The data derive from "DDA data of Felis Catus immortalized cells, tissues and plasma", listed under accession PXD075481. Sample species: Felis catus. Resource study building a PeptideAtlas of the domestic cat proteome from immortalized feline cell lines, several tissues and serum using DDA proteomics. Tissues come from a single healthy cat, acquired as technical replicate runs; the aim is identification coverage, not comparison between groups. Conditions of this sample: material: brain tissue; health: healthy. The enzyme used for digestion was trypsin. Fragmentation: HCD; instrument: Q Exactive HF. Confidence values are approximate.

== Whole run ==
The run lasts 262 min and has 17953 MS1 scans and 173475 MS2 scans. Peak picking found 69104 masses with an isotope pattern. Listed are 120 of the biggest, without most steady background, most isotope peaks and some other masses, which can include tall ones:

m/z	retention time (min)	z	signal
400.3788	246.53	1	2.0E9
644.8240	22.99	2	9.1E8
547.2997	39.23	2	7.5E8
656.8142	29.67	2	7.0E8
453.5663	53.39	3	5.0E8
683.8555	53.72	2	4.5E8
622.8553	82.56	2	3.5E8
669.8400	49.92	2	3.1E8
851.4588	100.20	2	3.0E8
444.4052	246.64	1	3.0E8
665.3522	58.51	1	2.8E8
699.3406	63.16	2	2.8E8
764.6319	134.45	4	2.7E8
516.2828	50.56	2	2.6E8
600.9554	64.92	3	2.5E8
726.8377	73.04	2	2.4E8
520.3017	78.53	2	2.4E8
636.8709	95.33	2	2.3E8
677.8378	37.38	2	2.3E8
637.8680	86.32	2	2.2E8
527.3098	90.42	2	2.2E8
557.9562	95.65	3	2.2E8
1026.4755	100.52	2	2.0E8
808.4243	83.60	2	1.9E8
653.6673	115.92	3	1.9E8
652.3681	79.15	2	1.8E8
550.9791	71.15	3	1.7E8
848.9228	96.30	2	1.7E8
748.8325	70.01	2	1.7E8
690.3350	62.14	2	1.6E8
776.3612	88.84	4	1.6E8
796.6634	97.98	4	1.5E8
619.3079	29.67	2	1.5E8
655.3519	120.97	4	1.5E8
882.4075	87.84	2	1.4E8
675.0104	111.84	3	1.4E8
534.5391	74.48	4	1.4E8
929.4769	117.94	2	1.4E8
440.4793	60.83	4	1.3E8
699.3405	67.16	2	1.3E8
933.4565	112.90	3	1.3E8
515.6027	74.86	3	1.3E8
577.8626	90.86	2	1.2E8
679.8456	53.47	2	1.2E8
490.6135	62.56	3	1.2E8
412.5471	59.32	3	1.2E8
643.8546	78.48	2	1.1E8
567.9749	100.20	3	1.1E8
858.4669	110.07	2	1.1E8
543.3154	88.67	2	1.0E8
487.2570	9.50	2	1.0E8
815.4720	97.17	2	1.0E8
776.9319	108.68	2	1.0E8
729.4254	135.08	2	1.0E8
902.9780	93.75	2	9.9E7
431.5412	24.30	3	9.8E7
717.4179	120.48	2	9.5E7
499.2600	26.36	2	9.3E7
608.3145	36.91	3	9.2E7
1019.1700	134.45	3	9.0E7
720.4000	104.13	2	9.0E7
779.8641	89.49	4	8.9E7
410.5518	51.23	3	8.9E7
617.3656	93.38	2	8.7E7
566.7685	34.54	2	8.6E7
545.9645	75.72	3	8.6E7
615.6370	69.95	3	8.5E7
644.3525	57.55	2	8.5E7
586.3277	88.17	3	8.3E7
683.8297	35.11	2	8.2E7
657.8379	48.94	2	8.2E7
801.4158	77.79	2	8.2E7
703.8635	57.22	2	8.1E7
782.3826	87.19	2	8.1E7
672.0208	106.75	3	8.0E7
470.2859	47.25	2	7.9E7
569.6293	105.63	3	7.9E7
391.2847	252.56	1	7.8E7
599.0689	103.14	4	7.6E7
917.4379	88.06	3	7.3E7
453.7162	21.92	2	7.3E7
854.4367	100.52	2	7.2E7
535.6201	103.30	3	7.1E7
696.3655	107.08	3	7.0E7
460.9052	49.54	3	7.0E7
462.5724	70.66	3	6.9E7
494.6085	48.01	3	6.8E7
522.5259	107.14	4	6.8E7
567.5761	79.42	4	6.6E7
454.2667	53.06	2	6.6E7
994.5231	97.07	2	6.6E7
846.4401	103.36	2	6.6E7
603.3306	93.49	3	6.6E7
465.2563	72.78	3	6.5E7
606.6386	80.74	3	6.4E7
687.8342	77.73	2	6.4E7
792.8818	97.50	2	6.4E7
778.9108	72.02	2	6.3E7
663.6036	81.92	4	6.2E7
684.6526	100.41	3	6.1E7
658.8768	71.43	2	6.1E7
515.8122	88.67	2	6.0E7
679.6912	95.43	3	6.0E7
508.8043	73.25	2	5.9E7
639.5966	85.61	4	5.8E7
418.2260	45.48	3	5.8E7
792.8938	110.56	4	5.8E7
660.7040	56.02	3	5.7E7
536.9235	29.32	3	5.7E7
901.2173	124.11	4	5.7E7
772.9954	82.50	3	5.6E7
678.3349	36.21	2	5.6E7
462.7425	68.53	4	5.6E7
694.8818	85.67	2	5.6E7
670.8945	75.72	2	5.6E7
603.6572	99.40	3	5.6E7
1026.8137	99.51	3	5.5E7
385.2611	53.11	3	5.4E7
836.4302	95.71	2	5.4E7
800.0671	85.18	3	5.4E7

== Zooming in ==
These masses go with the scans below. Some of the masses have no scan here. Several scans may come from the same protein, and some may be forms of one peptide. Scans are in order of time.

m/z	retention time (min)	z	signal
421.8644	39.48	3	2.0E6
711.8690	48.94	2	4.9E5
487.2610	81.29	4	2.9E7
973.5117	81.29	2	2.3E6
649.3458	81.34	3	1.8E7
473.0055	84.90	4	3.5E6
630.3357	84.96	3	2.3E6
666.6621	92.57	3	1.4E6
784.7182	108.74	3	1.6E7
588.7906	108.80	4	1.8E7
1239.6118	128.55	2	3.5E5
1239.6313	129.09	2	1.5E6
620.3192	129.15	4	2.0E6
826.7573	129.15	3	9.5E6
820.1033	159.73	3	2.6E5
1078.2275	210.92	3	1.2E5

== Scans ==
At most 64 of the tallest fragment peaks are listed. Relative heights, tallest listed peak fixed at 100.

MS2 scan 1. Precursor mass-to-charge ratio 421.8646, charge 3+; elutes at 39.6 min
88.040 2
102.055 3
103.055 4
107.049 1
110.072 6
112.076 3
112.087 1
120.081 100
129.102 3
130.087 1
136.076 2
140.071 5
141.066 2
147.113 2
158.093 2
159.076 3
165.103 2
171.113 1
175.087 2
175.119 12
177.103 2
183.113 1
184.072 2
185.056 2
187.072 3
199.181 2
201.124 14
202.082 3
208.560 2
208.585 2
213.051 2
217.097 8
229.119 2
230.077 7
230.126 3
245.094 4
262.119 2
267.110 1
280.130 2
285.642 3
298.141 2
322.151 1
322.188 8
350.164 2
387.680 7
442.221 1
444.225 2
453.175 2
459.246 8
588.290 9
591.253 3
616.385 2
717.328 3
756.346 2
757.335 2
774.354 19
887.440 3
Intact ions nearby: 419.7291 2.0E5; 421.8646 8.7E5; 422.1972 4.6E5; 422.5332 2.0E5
Call: FNDLGEEHFR - 99%
Explained peaks: 88.040 Imm-D | 102.055 Imm-E | 110.072 Imm-H | 112.087 Imm-R-NH3 | 120.081 Imm-F | 158.093 y1-NH3 | 159.076 int. GE-CO | 171.113 int. LG | 175.119 y1 | 187.072 int. GE | 201.124 int. DL-CO | 202.082 int. ND-CO | 229.119 int. DL | 230.077 int. ND | 230.126 y3²⁺ | 245.094 b2-NH3 | 262.119 b2 | 267.110 int. EH | 285.642 y4-H2O²⁺ | 322.188 y2 | 350.164 y5-H2O²⁺ | 387.680 y6²⁺ | 442.221 y3-NH3 | 444.225 y7²⁺ | 453.175 int. GEEH | 459.246 y3 | 588.290 y4 | 717.328 y5 | 756.346 y6-H2O | 774.354 y6 | 887.440 y7

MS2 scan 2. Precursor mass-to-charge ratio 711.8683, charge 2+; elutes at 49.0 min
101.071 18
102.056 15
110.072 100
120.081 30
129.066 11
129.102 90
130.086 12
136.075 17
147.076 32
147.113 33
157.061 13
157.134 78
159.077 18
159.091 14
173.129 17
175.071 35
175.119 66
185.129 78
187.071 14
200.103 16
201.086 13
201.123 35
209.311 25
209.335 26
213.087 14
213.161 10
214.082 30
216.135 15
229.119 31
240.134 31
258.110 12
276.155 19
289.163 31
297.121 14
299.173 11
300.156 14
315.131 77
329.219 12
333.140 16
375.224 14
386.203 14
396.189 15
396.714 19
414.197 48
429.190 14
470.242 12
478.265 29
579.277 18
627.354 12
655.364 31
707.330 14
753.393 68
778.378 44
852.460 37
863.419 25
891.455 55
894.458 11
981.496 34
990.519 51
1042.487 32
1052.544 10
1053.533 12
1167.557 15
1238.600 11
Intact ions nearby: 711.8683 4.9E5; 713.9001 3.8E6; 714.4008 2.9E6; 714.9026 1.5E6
Call: ALADAEVSYTVQR - 99%
Explained peaks: 101.071 Imm-Q | 102.056 Imm-E | 136.075 Imm-Y | 157.134 a2 | 175.119 y1 | 185.129 b2 | 258.110 int. ADA | 300.156 int. LAD | 753.393 y6 | 852.460 y7 | 981.496 y8 | 1052.544 y9 | 1167.557 y10 | 1238.600 y11

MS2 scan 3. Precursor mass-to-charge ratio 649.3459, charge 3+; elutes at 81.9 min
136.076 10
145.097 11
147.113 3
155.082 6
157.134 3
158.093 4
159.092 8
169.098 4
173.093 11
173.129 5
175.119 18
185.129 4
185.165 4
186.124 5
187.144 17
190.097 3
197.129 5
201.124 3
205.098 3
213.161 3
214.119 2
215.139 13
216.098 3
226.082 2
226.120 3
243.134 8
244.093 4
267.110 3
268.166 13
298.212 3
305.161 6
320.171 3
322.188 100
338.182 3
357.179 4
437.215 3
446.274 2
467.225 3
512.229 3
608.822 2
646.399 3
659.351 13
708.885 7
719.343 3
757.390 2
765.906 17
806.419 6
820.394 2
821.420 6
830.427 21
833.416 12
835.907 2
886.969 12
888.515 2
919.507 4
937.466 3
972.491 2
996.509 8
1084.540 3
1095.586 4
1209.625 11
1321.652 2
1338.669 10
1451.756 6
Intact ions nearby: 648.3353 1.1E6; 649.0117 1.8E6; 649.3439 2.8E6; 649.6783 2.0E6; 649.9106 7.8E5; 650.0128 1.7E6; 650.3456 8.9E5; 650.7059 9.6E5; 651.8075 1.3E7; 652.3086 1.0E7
Call: SLHELFGDKLC[Carbamidomethyl]TVASLR - 90% or ATLENVTNLRPLGEDFR isolated at M+1 - 5%
The evidence is split between these peptides.
Explained peaks for the leading candidate: 158.093 y1-NH3 | 173.129 a2 | 175.119 y1 | 201.124 b2 | 320.171 b3-H2O | 338.182 b3 | 446.274 y4 | 467.225 b4 | 806.419 y7 | 919.507 y8

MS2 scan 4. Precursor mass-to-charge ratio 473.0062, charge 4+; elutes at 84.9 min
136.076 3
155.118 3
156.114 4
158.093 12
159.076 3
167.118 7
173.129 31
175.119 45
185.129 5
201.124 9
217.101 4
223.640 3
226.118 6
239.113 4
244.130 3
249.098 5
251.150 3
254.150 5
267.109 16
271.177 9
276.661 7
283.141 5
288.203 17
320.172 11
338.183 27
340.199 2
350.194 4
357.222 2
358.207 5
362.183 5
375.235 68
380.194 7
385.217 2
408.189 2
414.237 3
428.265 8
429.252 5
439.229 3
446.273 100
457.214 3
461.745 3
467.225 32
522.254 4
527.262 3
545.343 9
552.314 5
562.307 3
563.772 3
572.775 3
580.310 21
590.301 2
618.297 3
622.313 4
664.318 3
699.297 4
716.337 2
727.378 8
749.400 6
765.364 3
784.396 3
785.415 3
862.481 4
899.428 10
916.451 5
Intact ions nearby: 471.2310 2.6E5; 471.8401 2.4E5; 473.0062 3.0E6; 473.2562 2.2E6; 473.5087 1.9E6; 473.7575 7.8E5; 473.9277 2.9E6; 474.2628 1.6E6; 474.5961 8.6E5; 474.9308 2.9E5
Relative to scan 3, the neutral mass is about 57.02 Da lighter. Shared peaks include that scan's b2, b3, b4, y1 and y4. Moved by the same mass: scan 3's y7 to 749.400, y8 to 862.481.
Call: SLHELFGDKLCTVASLR - 99%
Explained peaks: 158.093 y1-NH3 | 159.076 int. AS | 173.129 a2 | 175.119 y1 | 201.124 b2 | 217.101 int. LC | 223.640 y4²⁺ | 239.113 int. HE-CO | 244.130 int. DK | 249.098 int. HE-H2O | 251.150 int. LH | 267.109 int. HE | 271.177 y2-NH3 | 288.203 y2 | 320.172 b3-H2O | 338.183 b3 | 357.222 y3-H2O | 358.207 y3-NH3 | 362.183 int. LHE-H2O | 375.235 y3 | 380.194 int. LHE | 414.237 int. GDKL | 428.265 y4-H2O | 439.229 a4 | 446.273 y4 | 467.225 b4 | 527.262 int. HELF | 545.343 y5 | 552.314 a5 | 580.310 b5 | 622.313 b11²⁺ | 664.318 b12-NH3²⁺ | 727.378 b6 | 749.400 y7 | 784.396 b7 | 862.481 y8 | 899.428 b8

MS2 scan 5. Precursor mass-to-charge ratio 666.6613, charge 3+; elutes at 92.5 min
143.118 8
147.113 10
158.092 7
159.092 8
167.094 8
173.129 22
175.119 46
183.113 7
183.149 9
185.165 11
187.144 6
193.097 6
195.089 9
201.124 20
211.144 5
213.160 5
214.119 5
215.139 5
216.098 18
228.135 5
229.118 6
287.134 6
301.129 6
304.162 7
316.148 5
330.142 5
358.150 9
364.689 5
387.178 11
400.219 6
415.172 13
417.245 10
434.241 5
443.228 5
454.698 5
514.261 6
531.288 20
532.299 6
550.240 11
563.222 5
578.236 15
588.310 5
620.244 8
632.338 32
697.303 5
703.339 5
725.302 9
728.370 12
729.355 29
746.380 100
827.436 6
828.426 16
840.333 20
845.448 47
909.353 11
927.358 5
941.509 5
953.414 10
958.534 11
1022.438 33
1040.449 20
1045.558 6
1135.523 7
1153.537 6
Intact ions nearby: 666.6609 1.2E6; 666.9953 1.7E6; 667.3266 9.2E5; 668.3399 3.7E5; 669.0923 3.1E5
Call: GYGHYFDLSLVNTNLER - 99%
Explained peaks: 158.092 y1-NH3 | 167.094 int. GH-CO | 173.129 int. LS-CO | 175.119 y1 | 183.113 int. LS-H2O | 185.165 int. LV-CO | 193.097 a2 | 195.089 int. GH | 201.124 int. LS | 213.160 int. LV | 214.119 int. VN | 216.098 int. NT | 228.135 int. NL | 229.118 int. DL | 287.134 y2-NH3 | 301.129 int. HY | 304.162 y2 | 316.148 int. DLS | 330.142 int. NTN | 358.150 int. YGH | 364.689 y6-H2O²⁺ | 387.178 a4 | 400.219 y3-NH3 | 415.172 b4 | 417.245 y3 | 443.228 int. NTNL | 514.261 y4-NH3 | 531.288 y4 | 550.240 a5 | 563.222 int. HYFD | 578.236 b5 | 632.338 y5 | 725.302 b6 | 728.370 y6-H2O | 729.355 y6-NH3 | 746.380 y6 | 827.436 y7-H2O | 828.426 y7-NH3 | 840.333 b7 | 845.448 y7 | 941.509 y8-NH3 | 953.414 b8 | 958.534 y8 | 1022.438 b9-H2O | 1040.449 b9 | 1045.558 y9 | 1135.523 b10-H2O | 1153.537 b10

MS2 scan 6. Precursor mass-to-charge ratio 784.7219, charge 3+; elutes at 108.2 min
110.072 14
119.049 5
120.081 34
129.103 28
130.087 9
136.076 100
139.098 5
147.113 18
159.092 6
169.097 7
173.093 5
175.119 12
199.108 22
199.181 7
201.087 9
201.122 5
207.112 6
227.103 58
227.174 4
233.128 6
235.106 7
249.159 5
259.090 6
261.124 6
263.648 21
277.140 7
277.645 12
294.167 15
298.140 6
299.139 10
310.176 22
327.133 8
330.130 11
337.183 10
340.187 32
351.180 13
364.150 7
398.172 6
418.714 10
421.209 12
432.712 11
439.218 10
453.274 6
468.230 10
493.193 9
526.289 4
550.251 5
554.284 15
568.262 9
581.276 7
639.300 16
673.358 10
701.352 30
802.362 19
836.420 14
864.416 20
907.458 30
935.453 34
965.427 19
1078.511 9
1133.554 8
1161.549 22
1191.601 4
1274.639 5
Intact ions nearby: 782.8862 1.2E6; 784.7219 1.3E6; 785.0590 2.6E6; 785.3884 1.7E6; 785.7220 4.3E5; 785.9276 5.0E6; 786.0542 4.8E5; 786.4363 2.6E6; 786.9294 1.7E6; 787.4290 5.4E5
Call: RHPYFYAPELLYYAEEYK - 99%
Explained peaks: 110.072 Imm-H | 120.081 Imm-F | 129.103 y1-H2O | 130.087 y1-NH3 | 136.076 Imm-Y | 147.113 y1 | 169.097 int. AP | 173.093 int. AE-CO | 199.108 int. PE-CO | 199.181 int. LL-CO | 201.087 int. AE | 207.112 int. YA-CO | 227.103 int. PE | 227.174 int. LL | 233.128 int. PY-CO | 235.106 int. YA | 261.124 int. PY | 277.140 b2-NH3 | 277.645 b4²⁺ | 294.167 b2 | 298.140 int. APE | 299.139 int. YY-CO | 310.176 y2 | 327.133 int. YY | 330.130 int. AEE | 340.187 int. PEL | 351.180 b5²⁺ | 364.150 int. YAE | 398.172 int. YYA | 421.209 y3-H2O | 432.712 b6²⁺ | 439.218 y3 | 453.274 int. PELL | 468.230 b7²⁺ | 493.193 int. YAEE | 526.289 a4 | 550.251 y4-H2O | 554.284 b4 | 568.262 y4 | 581.276 b9²⁺ | 639.300 y5 | 673.358 a5 | 701.352 b5 | 802.362 y6 | 836.420 a6 | 864.416 b6 | 907.458 a7 | 935.453 b7 | 965.427 y7 | 1078.511 y8 | 1133.554 a9 | 1161.549 b9 | 1191.601 y9 | 1274.639 b10

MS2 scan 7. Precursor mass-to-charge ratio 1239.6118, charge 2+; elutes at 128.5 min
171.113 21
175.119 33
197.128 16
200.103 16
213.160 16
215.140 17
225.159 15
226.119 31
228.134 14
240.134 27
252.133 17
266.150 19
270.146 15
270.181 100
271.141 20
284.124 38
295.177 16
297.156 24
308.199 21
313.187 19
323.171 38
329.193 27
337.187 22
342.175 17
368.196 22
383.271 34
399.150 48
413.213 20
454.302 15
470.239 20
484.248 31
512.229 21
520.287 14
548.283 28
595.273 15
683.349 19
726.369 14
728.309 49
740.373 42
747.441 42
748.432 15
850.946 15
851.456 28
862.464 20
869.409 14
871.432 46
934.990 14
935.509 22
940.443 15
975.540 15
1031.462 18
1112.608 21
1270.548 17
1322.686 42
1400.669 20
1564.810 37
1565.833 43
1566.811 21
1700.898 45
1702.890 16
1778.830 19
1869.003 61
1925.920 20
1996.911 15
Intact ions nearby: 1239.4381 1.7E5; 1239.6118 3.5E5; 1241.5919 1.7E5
Call: GLVLVAFSQYLQQC[Carbamidomethyl]PFEDHVK - 90%
Explained peaks: 171.113 b2 | 270.181 b3 | 383.271 b4 | 871.432 y7 | 1031.462 y8 | 1270.548 y10-NH3 | 1400.669 y11 | 1778.830 y14 | 1925.920 y15 | 1996.911 y16

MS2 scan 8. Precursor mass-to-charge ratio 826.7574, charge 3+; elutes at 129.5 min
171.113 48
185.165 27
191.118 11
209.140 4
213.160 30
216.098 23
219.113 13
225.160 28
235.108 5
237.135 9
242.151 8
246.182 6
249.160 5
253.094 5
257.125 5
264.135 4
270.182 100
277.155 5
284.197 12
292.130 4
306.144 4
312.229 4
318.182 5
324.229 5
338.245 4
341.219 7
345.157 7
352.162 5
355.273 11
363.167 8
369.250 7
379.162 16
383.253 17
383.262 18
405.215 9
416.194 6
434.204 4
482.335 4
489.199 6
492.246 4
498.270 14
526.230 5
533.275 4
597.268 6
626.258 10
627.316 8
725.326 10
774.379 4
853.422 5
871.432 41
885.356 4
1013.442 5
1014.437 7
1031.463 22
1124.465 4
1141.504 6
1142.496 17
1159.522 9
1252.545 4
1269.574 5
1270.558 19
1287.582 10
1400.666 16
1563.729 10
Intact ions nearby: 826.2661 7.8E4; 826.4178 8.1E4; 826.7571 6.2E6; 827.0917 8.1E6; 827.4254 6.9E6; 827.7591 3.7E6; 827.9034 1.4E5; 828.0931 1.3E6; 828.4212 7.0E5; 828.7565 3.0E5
The same neutral mass as scan 7, at another charge. Shared peaks include that scan's b2, b3, b4, y7, y8 and y11.
Call: GLVLVAFSQYLQQC[Carbamidomethyl]PFEDHVK - 99%
Explained peaks: 171.113 b2 | 185.165 int. LV-CO | 191.118 int. AF-CO | 209.140 int. HV-CO | 213.160 int. LV | 216.098 int. SQ | 219.113 int. AF | 235.108 int. FS | 237.135 int. HV | 242.151 int. LQ | 246.182 y2 | 249.160 int. YL-CO | 253.094 int. DH | 257.125 int. QQ | 264.135 int. QY-CO | 270.182 b3 | 277.155 int. YL | 284.197 int. LVA | 292.130 int. QY | 306.144 int. AFS | 312.229 int. VLV | 318.182 int. VAF | 345.157 int. FSQ-H2O | 352.162 int. DHV | 355.273 a4 | 363.167 int. FSQ | 379.162 int. SQY | 383.262 b4 | 405.215 int. QYL | 434.204 int. AFSQ | 482.335 b5 | 489.199 int. PFED | 492.246 int. SQYL | 498.270 y4 | 526.230 int. FSQY | 533.275 int. QYLQ | 626.258 int. PFEDH | 627.316 y5 | 725.326 int. PFEDHV | 774.379 y6 | 853.422 y7-H2O | 871.432 y7 | 1014.437 y8-NH3 | 1031.463 y8 | 1141.504 y9-H2O | 1142.496 y9-NH3 | 1159.522 y9 | 1269.574 y10-H2O | 1270.558 y10-NH3 | 1287.582 y10 | 1400.666 y11 | 1563.729 y12

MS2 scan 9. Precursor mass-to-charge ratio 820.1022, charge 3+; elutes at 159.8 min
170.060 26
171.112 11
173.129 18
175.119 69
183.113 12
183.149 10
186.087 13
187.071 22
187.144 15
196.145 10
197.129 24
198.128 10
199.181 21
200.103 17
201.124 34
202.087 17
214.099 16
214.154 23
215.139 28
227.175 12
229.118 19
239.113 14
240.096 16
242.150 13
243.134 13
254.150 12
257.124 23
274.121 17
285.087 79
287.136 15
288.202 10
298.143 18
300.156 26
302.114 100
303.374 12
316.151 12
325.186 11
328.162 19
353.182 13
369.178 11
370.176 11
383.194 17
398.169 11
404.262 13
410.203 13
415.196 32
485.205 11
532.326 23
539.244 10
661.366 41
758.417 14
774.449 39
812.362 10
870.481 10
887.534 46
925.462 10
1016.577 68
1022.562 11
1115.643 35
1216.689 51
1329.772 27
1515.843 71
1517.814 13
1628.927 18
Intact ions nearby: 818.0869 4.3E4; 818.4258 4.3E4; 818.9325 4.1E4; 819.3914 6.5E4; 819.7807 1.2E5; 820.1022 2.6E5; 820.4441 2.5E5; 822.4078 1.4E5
Call: WDLSAQQIGELTVELIEQTKR isolated at M+1 - 60% or WDLSAQ[Deamidated]QIGELTVELIEQTKR - 20% or WDLSAQQ[Deamidated]IGELTVELIEQTKR - 20%
The 1 Da shift has two readings: isotope or deamidation.
Explained peaks for the leading candidate: 171.112 int. IG | 173.129 int. LS-CO | 175.119 y1 | 183.113 int. LS-H2O | 187.071 int. GE | 187.144 int. LT-CO | 197.129 int. LT-H2O | 199.181 int. LI-CO | 200.103 int. AQ | 201.124 int. LS | 214.154 int. QI-CO | 215.139 int. LT | 227.175 int. LI | 229.118 int. DL | 242.150 int. QI | 243.134 int. EL | 257.124 int. QQ | 274.121 a2 | 287.136 int. SAQ | 300.156 int. IGE | 302.114 b2 | 316.151 int. DLS | 328.162 int. AQQ | 404.262 y3 | 415.196 b3 | 532.326 y4 | 661.366 y5 | 758.417 y13²⁺ | 774.449 y6 | 812.362 b7-NH3 | 870.481 y15-NH3²⁺ | 887.534 y7 | 1016.577 y8 | 1115.643 y9 | 1216.689 y10 | 1329.772 y11 | 1515.843 y13 | 1628.927 y14

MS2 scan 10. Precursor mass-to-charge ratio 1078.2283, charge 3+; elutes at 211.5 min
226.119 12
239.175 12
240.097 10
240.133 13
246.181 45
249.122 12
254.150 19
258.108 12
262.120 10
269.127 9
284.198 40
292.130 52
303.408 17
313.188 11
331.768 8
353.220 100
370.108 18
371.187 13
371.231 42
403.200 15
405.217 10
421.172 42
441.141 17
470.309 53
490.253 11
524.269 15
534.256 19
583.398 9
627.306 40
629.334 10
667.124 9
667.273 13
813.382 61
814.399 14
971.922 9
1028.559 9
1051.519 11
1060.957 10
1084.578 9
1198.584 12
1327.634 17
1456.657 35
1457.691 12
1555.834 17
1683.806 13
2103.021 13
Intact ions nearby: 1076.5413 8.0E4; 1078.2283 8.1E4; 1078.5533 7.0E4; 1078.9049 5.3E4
Call: GLLSIYQELLGLTFNLEENATVWHEDVK isolated at M+1 - 85% or other - 15%
Explained peaks: 240.097 int. QE-H2O | 246.181 y2 | 249.122 int. TF | 258.108 int. QE | 262.120 int. FN | 284.198 b3 | 292.130 int. YQ | 353.220 b4-H2O | 371.231 b4 | 405.217 int. IYQ | 421.172 int. YQE | 490.253 y4 | 534.256 y9-NH3²⁺ | 627.306 y5 | 813.382 y6 | 1051.519 y18²⁺ | 1198.584 y10 | 1327.634 y11 | 1456.657 y12 | 1683.806 y14

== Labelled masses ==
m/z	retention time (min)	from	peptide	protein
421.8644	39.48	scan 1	FNDLGEEHFR	ALB
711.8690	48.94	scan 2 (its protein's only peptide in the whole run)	ALADAEVSYTVQR	THOP1 (rests on one peptide)
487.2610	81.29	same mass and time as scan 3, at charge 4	SLHELFGDKLC[Carbamidomethyl]TVASLR	a variant or close relative of ALB
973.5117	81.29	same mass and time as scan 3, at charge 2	SLHELFGDKLC[Carbamidomethyl]TVASLR	a variant or close relative of ALB
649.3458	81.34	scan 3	SLHELFGDKLC[Carbamidomethyl]TVASLR	a variant or close relative of ALB
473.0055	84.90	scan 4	SLHELFGDKLCTVASLR	a variant or close relative of ALB
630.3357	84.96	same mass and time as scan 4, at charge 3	SLHELFGDKLCTVASLR	a variant or close relative of ALB
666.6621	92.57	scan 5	GYGHYFDLSLVNTNLER	MPP2
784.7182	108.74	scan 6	RHPYFYAPELLYYAEEYK	ALB
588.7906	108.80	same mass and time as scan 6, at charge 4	RHPYFYAPELLYYAEEYK	ALB
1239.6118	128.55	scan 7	GLVLVAFSQYLQQC[Carbamidomethyl]PFEDHVK	ALB
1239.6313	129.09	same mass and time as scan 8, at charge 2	GLVLVAFSQYLQQC[Carbamidomethyl]PFEDHVK	ALB
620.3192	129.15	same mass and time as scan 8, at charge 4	GLVLVAFSQYLQQC[Carbamidomethyl]PFEDHVK	ALB
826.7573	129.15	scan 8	GLVLVAFSQYLQQC[Carbamidomethyl]PFEDHVK	ALB
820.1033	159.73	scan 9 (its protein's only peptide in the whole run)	WDLSAQQIGELTVELIEQTKR isolated at M+1 (uncertain)	THOP1 (rests on one peptide)
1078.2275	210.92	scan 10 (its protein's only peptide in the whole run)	GLLSIYQELLGLTFNLEENATVWHEDVK isolated at M+1	THOP1 (rests on one peptide)

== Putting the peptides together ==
- Scans 1, 3, 4, 6, 7 and 8: 4 peptides of Albumin (ALB, P49064) or of its close relatives.
- Scans 2, 9 and 10: 3 peptides of Thimet oligopeptidase (THOP1, A0ABI7YAK7). These scans cover residues 26-46, 67-79 and 367-394 of its 686 residues.